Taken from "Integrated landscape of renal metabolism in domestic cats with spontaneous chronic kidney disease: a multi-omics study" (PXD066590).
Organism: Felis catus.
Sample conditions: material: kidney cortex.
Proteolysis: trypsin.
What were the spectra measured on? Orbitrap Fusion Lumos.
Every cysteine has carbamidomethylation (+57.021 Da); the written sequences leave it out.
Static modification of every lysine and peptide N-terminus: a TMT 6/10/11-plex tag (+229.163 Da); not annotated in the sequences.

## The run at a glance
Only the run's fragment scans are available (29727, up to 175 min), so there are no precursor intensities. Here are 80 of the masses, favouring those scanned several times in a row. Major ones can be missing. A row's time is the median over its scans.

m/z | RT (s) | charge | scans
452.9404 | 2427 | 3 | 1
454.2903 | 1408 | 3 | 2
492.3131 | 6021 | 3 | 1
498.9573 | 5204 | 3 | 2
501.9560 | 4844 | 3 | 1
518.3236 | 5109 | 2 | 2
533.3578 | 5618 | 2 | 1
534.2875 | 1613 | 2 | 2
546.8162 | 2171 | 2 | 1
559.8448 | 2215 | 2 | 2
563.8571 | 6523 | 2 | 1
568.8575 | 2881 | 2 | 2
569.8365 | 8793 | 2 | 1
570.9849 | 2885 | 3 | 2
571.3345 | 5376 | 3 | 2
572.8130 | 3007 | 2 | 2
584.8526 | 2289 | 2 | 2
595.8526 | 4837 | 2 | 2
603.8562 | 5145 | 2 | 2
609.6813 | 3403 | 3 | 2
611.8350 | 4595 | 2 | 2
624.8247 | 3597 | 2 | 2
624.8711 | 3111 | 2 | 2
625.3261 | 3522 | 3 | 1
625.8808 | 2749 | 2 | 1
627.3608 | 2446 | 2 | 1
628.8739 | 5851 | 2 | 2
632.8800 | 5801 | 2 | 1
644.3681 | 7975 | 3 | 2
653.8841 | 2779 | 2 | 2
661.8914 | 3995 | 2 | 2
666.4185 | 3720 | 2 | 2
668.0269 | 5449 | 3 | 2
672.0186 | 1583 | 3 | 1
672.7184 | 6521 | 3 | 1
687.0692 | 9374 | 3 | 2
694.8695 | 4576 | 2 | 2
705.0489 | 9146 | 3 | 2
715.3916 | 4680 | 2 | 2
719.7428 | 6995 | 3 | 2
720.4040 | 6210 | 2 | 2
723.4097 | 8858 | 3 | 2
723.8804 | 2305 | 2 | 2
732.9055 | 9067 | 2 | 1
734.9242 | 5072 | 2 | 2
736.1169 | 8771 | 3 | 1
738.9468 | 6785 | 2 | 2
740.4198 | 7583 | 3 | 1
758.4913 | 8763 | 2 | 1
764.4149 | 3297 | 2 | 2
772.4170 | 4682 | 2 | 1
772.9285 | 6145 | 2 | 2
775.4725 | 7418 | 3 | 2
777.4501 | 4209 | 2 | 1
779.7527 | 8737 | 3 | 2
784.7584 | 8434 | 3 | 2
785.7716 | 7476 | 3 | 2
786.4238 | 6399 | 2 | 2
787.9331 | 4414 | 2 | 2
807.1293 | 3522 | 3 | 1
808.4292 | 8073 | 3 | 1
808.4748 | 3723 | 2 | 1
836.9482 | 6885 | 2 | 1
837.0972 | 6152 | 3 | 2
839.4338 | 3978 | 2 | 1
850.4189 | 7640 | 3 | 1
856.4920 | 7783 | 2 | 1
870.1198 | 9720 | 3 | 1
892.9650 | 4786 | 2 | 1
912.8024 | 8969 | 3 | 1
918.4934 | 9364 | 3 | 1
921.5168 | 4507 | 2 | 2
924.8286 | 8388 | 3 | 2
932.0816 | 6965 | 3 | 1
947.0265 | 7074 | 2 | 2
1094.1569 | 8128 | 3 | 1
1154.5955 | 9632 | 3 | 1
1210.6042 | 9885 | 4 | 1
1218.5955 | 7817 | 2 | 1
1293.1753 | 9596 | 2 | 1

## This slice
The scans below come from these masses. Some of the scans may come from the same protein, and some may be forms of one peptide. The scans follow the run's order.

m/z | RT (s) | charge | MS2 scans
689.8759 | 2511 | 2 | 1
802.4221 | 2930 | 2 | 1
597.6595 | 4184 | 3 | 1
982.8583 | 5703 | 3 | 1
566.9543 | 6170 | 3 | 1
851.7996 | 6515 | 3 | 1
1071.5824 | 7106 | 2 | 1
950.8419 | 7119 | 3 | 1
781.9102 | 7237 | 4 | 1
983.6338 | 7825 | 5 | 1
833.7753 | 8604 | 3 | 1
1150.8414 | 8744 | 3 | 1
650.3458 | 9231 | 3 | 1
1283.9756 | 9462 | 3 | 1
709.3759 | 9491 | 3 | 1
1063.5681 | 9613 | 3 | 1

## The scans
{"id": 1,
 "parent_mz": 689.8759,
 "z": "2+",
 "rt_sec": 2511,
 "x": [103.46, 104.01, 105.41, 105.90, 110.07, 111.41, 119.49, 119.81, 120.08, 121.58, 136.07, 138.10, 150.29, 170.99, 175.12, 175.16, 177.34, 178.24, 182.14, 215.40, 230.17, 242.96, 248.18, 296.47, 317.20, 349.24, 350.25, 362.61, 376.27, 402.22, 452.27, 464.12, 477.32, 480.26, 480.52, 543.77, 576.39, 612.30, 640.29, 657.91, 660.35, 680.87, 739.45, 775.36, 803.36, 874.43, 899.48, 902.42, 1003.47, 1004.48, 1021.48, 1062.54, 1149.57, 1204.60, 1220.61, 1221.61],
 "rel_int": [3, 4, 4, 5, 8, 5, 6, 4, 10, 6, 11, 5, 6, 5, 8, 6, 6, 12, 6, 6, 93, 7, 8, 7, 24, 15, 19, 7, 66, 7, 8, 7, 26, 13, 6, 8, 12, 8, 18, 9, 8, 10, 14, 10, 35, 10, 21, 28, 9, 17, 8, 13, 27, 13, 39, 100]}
Best hit: SYCYVTK, 0.99
Matched peaks:
136.07 → immonium Y
230.17 → cleaved tag
317.20 → b1
376.27 → y1
452.27 → a2
477.32 → y2
480.26 → b2
576.39 → y3
612.30 → a3
640.29 → b3
680.87 → p-H2O^2+
739.45 → y4
775.36 → a4
803.36 → b4
874.43 → a5
899.48 → y5
902.42 → b5
1003.47 → b6
1062.54 → y6

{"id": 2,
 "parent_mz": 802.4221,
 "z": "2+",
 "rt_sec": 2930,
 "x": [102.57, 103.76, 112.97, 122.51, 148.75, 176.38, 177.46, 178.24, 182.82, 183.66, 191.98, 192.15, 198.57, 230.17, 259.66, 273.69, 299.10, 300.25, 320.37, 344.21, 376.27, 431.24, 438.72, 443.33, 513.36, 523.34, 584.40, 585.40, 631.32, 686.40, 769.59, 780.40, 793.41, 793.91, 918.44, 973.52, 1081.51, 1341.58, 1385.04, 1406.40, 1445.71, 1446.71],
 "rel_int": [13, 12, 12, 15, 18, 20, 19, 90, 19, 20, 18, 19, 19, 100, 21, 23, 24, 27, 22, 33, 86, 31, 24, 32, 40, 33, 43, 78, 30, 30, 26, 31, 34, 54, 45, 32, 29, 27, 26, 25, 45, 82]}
Best hit: NSAEGTEYFK, 0.99
Matched peaks:
230.17 → cleaved tag
344.21 → b1
376.27 → y1
431.24 → b2
523.34 → y2
631.32 → b4
686.40 → y3
793.41 → p-H2O^2+
793.91 → p-NH3^2+
918.44 → b7
973.52 → y6
1081.51 → b8

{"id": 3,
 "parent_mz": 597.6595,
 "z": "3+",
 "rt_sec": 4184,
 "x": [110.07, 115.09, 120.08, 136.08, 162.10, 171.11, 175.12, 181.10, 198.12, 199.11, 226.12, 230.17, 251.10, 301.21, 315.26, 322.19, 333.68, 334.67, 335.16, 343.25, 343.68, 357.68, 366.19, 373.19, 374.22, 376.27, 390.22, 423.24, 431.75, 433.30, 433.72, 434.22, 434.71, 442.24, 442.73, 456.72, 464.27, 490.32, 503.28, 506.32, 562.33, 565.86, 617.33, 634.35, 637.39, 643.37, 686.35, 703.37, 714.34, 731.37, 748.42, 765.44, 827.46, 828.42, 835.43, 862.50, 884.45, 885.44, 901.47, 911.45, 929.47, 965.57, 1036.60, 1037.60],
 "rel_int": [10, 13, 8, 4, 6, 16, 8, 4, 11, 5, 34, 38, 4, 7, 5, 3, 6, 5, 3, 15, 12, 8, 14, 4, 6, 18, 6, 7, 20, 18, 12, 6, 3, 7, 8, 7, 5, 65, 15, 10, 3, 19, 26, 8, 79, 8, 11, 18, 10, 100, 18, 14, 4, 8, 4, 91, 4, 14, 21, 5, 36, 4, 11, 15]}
Best hit: LCNNPTPQFGGK, 0.99
Matched peaks:
120.08 → immonium F
171.11 → int PT-CO
181.10 → int PT-H2O
198.12 → int PQ-CO
199.11 → int PT
226.12 → int PQ
230.17 → cleaved tag
315.26 → a1
343.25 → b1
373.19 → int PQF
376.27 → y1
423.24 → y6-NH3^2+
431.75 → y6^2+
433.30 → y2
490.32 → y3
503.28 → b2
617.33 → b3
637.39 → y4
703.37 → a4
714.34 → b4-NH3
731.37 → b4
748.42 → y5-NH3
765.44 → y5
828.42 → b5
862.50 → y6
901.47 → a6
911.45 → b6-H2O
929.47 → b6

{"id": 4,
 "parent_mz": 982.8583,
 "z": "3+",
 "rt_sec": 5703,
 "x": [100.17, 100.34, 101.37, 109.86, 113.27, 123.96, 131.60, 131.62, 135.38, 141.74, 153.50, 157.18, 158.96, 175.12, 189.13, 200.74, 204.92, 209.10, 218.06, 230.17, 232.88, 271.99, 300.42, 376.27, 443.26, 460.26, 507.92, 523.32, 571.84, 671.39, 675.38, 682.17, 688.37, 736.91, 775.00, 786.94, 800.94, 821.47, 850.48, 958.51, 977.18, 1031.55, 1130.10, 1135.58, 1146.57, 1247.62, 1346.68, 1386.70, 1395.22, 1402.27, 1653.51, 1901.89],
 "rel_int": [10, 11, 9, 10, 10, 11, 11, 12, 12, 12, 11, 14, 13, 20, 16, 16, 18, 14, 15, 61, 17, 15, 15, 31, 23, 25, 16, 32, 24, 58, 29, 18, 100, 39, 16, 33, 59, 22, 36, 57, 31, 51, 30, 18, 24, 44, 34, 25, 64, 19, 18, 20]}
Best hit: TEIDKPAQMQVTDVQENSISVR, 0.99
Matched peaks:
175.12 → y1
230.17 → cleaved tag
460.26 → b2
523.32 → b5^2+
571.84 → b6^2+
671.39 → b8^2+
675.38 → y6
688.37 → b4
736.91 → b9^2+
800.94 → b10^2+
850.48 → b11^2+
958.51 → b13^2+
977.18 → p-NH3^3+
1031.55 → y9
1130.10 → y18^2+
1146.57 → y10
1247.62 → y11
1346.68 → y12

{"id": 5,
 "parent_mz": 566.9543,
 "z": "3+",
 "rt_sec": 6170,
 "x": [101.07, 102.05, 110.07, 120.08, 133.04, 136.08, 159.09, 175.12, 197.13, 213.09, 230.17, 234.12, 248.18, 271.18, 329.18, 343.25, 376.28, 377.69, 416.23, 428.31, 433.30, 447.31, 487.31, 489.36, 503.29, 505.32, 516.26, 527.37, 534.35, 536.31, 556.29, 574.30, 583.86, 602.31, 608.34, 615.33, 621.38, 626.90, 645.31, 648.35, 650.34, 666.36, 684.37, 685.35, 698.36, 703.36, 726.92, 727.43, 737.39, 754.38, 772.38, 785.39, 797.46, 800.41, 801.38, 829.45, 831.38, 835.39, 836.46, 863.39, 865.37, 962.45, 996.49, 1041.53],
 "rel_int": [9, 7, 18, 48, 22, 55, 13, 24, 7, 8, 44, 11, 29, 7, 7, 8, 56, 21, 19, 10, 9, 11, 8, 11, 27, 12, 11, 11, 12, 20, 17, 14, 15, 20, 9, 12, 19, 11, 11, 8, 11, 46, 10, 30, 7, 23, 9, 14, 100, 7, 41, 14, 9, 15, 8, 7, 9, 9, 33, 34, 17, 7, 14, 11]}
Best hit: GEWTCVAYSQLR, 0.99
Matched peaks:
101.07 → immonium Q
102.05 → immonium E
133.04 → immonium C(cam)
136.08 → immonium Y
159.09 → immonium W
175.12 → y1
230.17 → cleaved tag
271.18 → y2-NH3
329.18 → int SQL
416.23 → b2
503.29 → y4
602.31 → b3
648.35 → y5-H2O
666.36 → y5
685.35 → b4-H2O
703.36 → b4
737.39 → y6
835.39 → a5
836.46 → y7
863.39 → b5
962.45 → b6
996.49 → y8

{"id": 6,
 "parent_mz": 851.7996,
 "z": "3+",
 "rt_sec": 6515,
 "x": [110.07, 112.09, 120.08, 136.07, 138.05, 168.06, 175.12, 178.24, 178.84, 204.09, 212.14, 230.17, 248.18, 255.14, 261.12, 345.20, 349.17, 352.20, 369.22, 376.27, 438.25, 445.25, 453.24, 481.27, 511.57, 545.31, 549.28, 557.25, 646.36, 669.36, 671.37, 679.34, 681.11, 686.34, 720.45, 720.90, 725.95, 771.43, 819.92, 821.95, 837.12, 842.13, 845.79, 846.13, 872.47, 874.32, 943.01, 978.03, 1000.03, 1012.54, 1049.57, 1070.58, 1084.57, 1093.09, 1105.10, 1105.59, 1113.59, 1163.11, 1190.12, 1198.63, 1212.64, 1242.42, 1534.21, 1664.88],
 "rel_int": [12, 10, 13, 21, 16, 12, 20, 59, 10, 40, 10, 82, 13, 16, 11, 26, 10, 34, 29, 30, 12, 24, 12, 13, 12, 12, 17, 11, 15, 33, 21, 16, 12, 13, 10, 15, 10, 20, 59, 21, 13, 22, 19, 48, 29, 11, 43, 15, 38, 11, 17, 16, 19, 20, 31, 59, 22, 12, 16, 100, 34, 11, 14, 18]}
Best hit: DSLTSRPAQGVVTTLENVSPPR, 0.99
Matched peaks:
112.09 → immonium R-NH3
175.12 → y1
230.17 → cleaved tag
255.14 → y2-NH3
345.20 → b1
352.20 → y3-NH3
369.22 → y3
445.25 → b6^2+
453.24 → int PAQGV
545.31 → b3
646.36 → b4
669.36 → y6
671.37 → b11^2+
720.90 → b12^2+
771.43 → b13^2+
821.95 → b14^2+
845.79 → p-H2O^3+
846.13 → p-NH3^3+
872.47 → b6-NH3
943.01 → b16^2+
1000.03 → b17^2+
1012.54 → y9
1049.57 → b18^2+
1084.57 → b19-NH3^2+
1093.09 → b19^2+
1105.10 → y21^2+
1105.59 → y21^2+ isotope
1113.59 → y10
1212.64 → y11
1664.88 → y16

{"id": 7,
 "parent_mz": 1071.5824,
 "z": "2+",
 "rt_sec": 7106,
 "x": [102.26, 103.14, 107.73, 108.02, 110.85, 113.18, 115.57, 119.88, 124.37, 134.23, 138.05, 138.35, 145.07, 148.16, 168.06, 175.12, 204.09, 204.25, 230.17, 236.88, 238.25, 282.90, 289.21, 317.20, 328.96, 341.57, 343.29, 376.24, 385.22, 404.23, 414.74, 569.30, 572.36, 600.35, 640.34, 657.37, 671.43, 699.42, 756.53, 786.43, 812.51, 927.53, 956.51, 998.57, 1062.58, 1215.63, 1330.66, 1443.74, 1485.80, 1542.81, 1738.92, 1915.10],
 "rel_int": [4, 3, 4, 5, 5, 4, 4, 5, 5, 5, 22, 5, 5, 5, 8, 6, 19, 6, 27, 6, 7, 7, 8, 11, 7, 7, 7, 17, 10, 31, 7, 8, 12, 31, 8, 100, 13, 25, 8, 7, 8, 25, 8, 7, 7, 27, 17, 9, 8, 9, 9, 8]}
Best hit: SSPVVIDASTAIDAPSNLR, 0.99
Matched peaks:
175.12 → y1
230.17 → cleaved tag
289.21 → a1
317.20 → b1
376.24 → a2
385.22 → y3-NH3
404.23 → b2
569.30 → y5-NH3
572.36 → a4
600.35 → b4
640.34 → y6-NH3
657.37 → y6
671.43 → a5
699.42 → b5
812.51 → b6
927.53 → b7
956.51 → y9
998.57 → b8
1062.58 → p-H2O^2+
1215.63 → y12
1330.66 → y13
1443.74 → y14
1485.80 → b13
1542.81 → y15
1738.92 → y17

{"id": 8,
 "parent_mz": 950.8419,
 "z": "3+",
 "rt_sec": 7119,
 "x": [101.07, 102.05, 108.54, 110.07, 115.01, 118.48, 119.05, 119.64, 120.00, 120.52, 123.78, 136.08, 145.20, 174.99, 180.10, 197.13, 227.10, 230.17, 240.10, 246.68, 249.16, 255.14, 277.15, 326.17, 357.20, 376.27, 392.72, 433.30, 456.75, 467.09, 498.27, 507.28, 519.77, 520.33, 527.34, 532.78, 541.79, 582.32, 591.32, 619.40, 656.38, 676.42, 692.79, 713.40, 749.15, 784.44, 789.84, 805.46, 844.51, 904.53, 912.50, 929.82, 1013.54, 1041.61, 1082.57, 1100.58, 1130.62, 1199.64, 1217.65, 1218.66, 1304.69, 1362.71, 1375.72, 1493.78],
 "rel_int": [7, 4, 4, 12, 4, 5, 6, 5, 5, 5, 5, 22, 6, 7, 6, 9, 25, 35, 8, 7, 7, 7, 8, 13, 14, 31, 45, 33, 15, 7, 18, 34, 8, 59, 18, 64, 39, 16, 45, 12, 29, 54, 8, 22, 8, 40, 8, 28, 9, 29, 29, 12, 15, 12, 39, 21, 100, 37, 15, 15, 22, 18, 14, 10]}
Best hit: TPVEGAQTSVYLASSPEVEGVSGK, 0.99
Matched peaks:
101.07 → immonium Q
102.05 → immonium E
136.08 → immonium Y
197.13 → int PV
227.10 → int PE
230.17 → cleaved tag
249.16 → int YL-CO
277.15 → int YL
326.17 → int PVE
376.27 → y1
433.30 → y2
520.33 → y3
527.34 → b3
619.40 → y4
656.38 → b4
676.42 → y5
713.40 → b5
784.44 → b6
805.46 → y6
904.53 → y7
912.50 → b7
1013.54 → b8
1082.57 → b9-H2O
1100.58 → b9
1130.62 → y9
1199.64 → b10
1217.65 → y10
1218.66 → y10 isotope
1304.69 → y11
1362.71 → b11
1375.72 → y12

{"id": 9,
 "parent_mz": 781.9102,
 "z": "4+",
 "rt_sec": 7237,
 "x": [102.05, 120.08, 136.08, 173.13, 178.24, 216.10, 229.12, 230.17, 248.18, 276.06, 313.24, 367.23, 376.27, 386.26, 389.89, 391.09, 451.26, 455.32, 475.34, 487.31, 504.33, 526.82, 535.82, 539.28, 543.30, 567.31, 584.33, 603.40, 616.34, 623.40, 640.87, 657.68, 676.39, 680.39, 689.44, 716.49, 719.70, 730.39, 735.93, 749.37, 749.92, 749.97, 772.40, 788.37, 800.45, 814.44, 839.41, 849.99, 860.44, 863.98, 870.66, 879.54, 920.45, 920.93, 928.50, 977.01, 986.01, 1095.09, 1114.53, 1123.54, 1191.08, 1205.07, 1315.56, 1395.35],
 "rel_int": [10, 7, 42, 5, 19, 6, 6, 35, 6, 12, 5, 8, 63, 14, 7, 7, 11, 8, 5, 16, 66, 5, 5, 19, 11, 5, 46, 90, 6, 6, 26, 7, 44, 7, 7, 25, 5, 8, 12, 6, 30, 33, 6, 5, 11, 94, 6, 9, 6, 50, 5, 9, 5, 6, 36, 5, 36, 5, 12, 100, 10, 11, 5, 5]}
Best hit: HGDGVKDIAFEVEDCDYIVQK, 0.99
Matched peaks:
102.05 → immonium E
120.08 → immonium F
136.08 → immonium Y
229.12 → int DI
230.17 → cleaved tag
276.06 → int DC
367.23 → b1
376.27 → y1
389.89 → b7^3+
391.09 → int DCD
451.26 → b9^3+
487.31 → y2-NH3
504.33 → y2
526.82 → b6^2+
539.28 → b3
543.30 → b11^3+
584.33 → b7^2+
603.40 → y3
640.87 → b8^2+
657.68 → b14^3+
676.39 → b9^2+
716.49 → y4
749.92 → b10^2+
814.44 → b11^2+
863.98 → b12^2+
879.54 → y5
928.50 → b13^2+
977.01 → b14-H2O^2+
986.01 → b14^2+
1114.53 → b16-H2O^2+
1123.54 → b16^2+
1205.07 → b17^2+

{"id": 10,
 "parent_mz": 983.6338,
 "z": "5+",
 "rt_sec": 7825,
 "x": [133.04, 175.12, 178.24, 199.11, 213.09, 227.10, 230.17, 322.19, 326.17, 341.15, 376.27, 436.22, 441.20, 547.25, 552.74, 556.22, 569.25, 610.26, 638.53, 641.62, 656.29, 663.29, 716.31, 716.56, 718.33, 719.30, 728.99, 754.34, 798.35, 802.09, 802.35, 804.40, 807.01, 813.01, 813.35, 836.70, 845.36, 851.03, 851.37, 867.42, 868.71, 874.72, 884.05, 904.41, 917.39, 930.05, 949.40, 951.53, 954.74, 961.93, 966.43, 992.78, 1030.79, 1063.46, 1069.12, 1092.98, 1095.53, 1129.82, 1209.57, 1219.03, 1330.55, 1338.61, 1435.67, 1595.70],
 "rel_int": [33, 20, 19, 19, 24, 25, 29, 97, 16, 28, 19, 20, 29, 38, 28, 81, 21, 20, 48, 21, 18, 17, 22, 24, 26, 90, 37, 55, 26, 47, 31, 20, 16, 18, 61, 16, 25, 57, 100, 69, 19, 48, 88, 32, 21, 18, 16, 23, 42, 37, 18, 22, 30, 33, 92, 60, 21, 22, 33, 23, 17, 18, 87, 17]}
Best hit: DSDGDGRGDACKDDFDHDNVPDIDDICPENIDISETDFR picked at isotope +1, 0.95
Matched peaks:
133.04 → immonium C(cam)
175.12 → y1
199.11 → int PE-CO
213.09 → int PD
227.10 → int PE
230.17 → cleaved tag
322.19 → y2
326.17 → int PDI
341.15 → int PEN
441.20 → int PDID
547.25 → b3
552.74 → b9^2+
556.22 → int PDIDD
569.25 → int PENID
641.62 → b14^3+
718.33 → y12^2+
719.30 → b5
728.99 → b16^3+
754.34 → y6
798.35 → y13^2+
813.01 → b18^3+
813.35 → b18^3+ isotope
851.03 → b19^3+
851.37 → b19^3+ isotope
867.42 → y7
884.05 → b20^3+
904.41 → b13^2+
954.74 → b22^3+
961.93 → b14^2+
1030.79 → b24^3+
1069.12 → b25^3+
1092.98 → b16^2+
1095.53 → y9
1209.57 → y10
1219.03 → b18^2+
1338.61 → y11
1435.67 → y12
1595.70 → y13

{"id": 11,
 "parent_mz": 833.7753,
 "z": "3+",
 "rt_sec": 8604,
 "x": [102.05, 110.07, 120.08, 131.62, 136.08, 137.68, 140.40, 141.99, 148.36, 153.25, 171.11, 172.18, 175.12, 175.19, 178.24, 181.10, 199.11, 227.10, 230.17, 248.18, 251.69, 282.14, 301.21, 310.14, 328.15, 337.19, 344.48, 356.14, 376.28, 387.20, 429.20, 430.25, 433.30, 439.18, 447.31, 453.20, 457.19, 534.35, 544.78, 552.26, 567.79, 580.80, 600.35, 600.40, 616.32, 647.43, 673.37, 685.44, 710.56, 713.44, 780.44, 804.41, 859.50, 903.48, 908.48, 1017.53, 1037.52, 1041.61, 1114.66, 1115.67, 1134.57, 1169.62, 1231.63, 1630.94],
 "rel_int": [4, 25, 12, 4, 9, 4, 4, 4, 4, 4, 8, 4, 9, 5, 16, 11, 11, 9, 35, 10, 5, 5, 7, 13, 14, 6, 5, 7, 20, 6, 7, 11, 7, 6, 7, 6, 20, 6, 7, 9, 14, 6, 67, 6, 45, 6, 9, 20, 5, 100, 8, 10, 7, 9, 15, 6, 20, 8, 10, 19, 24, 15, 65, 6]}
Best hit: AELGIPTEEVPPEEINYLTR, 0.99
Matched peaks:
102.05 → immonium E
136.08 → immonium Y
171.11 → int LG
175.12 → y1
181.10 → int PT-H2O
199.11 → int PT
227.10 → int PE
230.17 → cleaved tag
301.21 → b1
310.14 → int PTE-H2O
328.15 → int PTE
356.14 → int PEE
430.25 → b2
453.20 → int PPEE
457.19 → int PTEE
567.79 → y9^2+
600.35 → b4
616.32 → y10^2+
685.44 → a5
713.44 → b5
908.48 → y7
1037.52 → y8
1134.57 → y9
1169.62 → b9
1231.63 → y10

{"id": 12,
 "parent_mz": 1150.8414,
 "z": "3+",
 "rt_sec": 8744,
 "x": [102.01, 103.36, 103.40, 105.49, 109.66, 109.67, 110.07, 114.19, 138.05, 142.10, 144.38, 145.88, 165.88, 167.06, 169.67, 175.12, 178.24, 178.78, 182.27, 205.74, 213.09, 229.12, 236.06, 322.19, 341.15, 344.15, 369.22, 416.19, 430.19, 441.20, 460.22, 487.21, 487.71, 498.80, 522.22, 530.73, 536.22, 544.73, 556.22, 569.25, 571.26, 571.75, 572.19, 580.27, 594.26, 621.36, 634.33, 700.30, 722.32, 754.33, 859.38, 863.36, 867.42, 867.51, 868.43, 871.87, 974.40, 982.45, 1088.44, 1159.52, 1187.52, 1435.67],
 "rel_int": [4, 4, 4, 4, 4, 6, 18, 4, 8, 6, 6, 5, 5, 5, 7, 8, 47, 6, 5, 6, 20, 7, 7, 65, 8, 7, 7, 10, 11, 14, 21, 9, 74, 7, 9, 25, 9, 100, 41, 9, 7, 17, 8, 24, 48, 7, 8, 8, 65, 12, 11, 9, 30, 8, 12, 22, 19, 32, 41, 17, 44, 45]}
Best hit: DDFDHDNVPDIDDICPENIDISETDFR, 0.99
Matched peaks:
110.07 → immonium H
175.12 → y1
213.09 → int PD
229.12 → int DI
322.19 → y2
341.15 → int PEN
344.15 → int DID
430.19 → b5^2+
441.20 → int PDID
460.22 → b2
487.71 → b6^2+
536.22 → b7-NH3^2+
544.73 → b7^2+
556.22 → int PDIDD
569.25 → int PENID
594.26 → b8^2+
700.30 → b10^2+
722.32 → b4
754.33 → y6
859.38 → b5
863.36 → b13-NH3^2+
867.42 → y7
871.87 → b13^2+
974.40 → b6
982.45 → y8
1088.44 → b7
1159.52 → a8
1187.52 → b8
1435.67 → y12

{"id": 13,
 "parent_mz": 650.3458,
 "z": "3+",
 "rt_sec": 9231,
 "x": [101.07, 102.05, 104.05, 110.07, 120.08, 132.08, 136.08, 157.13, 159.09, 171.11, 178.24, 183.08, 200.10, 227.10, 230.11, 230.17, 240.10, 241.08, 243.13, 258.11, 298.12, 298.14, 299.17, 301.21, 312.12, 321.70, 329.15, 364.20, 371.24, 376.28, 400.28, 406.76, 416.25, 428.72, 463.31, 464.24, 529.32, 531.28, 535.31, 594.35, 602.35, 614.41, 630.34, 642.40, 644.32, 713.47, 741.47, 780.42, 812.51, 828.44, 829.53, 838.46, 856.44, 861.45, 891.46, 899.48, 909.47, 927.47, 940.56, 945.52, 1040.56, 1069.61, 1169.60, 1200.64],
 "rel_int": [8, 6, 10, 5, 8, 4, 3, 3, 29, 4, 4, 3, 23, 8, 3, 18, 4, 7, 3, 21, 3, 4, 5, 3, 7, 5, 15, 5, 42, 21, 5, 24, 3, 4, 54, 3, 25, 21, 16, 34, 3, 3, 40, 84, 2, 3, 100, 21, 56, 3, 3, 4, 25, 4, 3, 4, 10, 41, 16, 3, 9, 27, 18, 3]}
Best hit: WDVPEAIEWMSK, 0.99
Matched peaks:
102.05 → immonium E
104.05 → immonium M
159.09 → immonium W
230.17 → cleaved tag
298.14 → int PEA
376.28 → y1
416.25 → b1
463.31 → y2
531.28 → b2
594.35 → y3
602.35 → a3
630.34 → b3
780.42 → y4
828.44 → a5
856.44 → b5
891.46 → y5-H2O
899.48 → a6
909.47 → y5
927.47 → b6
1040.56 → b7
1169.60 → b8

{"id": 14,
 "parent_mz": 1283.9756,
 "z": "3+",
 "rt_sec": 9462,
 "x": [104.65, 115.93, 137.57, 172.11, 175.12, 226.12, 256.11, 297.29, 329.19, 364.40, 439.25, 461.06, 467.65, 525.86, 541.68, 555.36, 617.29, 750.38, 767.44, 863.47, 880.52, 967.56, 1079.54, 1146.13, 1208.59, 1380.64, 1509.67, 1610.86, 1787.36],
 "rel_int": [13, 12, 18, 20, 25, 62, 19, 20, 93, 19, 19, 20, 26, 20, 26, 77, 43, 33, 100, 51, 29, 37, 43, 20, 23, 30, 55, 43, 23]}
Best hit: VEYELSEEGDEPQYLDLPSTATSVSIPDLLPGR picked at isotope +1, 0.90
Matched peaks:
175.12 → y1
226.12 → int PQ
329.19 → y3
439.25 → int LDLP
555.36 → y5
617.29 → int PQYLD
750.38 → b4
767.44 → y7
863.47 → b5
880.52 → y8
967.56 → y9
1079.54 → b7
1208.59 → b8
1380.64 → b10
1509.67 → b11
1610.86 → y16

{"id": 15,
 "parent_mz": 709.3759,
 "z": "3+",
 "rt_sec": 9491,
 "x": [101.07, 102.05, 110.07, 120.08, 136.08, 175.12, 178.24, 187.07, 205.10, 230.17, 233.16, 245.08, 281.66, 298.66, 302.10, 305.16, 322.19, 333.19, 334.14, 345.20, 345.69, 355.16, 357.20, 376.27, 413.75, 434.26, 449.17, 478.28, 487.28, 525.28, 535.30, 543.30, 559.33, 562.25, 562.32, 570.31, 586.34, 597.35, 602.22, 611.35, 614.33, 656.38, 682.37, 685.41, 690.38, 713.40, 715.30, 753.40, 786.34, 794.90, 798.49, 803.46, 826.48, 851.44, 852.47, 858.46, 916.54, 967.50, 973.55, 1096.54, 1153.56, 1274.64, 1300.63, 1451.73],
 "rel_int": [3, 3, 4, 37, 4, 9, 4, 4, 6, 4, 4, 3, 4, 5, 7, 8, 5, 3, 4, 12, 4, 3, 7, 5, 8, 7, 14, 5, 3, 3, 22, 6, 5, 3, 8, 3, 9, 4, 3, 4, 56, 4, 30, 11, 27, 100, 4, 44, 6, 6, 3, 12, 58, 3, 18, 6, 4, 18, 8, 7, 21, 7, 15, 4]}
Best hit: DPTAVIFGEDVAFGGVFR, 0.99
Matched peaks:
102.05 → immonium E
120.08 → immonium F
175.12 → y1
187.07 → int GE
205.10 → int FG
230.17 → cleaved tag
245.08 → int ED
302.10 → int GED
305.16 → y2-NH3
322.19 → y2
334.14 → int FGE
345.20 → b1
449.17 → int FGED
478.28 → y4
525.28 → b3-H2O
535.30 → y5
543.30 → b3
586.34 → a4
614.33 → b4
682.37 → y6
685.41 → a5
713.40 → b5
753.40 → y7
798.49 → a6
826.48 → b6
852.47 → y8
967.50 → y9
973.55 → b7
1096.54 → y10
1153.56 → y11
1274.64 → b10
1300.63 → y12

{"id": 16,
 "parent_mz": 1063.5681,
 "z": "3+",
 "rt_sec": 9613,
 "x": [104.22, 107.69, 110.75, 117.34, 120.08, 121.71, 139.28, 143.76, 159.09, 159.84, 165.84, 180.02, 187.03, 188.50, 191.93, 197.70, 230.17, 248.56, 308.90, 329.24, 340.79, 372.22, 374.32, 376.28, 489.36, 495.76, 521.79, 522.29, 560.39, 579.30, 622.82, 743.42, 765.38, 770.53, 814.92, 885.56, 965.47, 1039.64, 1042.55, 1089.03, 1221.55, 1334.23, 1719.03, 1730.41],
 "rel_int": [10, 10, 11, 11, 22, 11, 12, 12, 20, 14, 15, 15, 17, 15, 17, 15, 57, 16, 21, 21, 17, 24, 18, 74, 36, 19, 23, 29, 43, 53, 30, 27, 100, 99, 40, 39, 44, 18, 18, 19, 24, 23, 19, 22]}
Best hit: RIEDALDDSIGDVWDFNLDPIALK, 0.99
Matched peaks:
120.08 → immonium F
159.09 → immonium W
230.17 → cleaved tag
372.22 → b4^2+
376.28 → y1
489.36 → y2
521.79 → b7^2+
522.29 → b7^2+ isotope
560.39 → y3
579.30 → b8^2+
622.82 → b9^2+
743.42 → b4
765.38 → b12^2+
770.53 → y5
814.92 → b13^2+
885.56 → y6
965.47 → b15^2+

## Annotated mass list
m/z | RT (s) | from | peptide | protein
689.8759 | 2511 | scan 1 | SYCYVTK | IDI1
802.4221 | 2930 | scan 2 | NSAEGTEYFK | WASHC4
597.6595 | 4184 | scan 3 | LCNNPTPQFGGK | THBS1
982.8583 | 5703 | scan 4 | TEIDKPAQMQVTDVQENSISVR | FN1
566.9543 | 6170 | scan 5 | GEWTCVAYSQLR | FN1
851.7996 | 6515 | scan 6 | DSLTSRPAQGVVTTLENVSPPR | FN1
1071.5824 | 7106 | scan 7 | SSPVVIDASTAIDAPSNLR | FN1
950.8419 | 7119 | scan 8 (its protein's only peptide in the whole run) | TPVEGAQTSVYLASSPEVEGVSGK | NT5C1B (rests on one peptide)
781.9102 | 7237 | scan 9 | HGDGVKDIAFEVEDCDYIVQK | HPD
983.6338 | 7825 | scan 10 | DSDGDGRGDACKDDFDHDNVPDIDDICPENIDISETDFR picked at isotope +1 | THBS1
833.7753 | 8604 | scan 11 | AELGIPTEEVPPEEINYLTR | IDI1
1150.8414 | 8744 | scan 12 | DDFDHDNVPDIDDICPENIDISETDFR | THBS1
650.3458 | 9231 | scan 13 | WDVPEAIEWMSK | ENOSF1
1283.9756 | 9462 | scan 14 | VEYELSEEGDEPQYLDLPSTATSVSIPDLLPGR picked at isotope +1 | FN1
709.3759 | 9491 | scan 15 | DPTAVIFGEDVAFGGVFR | BCKDHB
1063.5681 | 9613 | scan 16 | RIEDALDDSIGDVWDFNLDPIALK | WASHC4

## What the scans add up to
- Scans 1 and 11: 2 peptides of isopentenyl-diphosphate Delta-isomerase (IDI1, A0ABI7YN79). These scans cover residues 168-187 and 224-230 of its 281 residues.
- Scans 2 and 16: 2 peptides of WASH complex subunit 4 (WASHC4, A0ABI7ZMX8). These scans cover residues 147-170 and 1086-1095 of its 1275 residues.
- Scans 3, 10 and 12: 3 peptides of Thrombospondin 1 (THBS1, A0ABI7YQD1). These scans cover residues 518-529 and 920-958 of its 1170 residues.
- Scans 4, 5, 6, 7 and 14: 5 peptides of Fibronectin (FN1, A0ABI7ZSN8). These scans cover residues 504-515, 752-784, 1540-1561, 1797-1818 and 1892-1910 of its 2384 residues.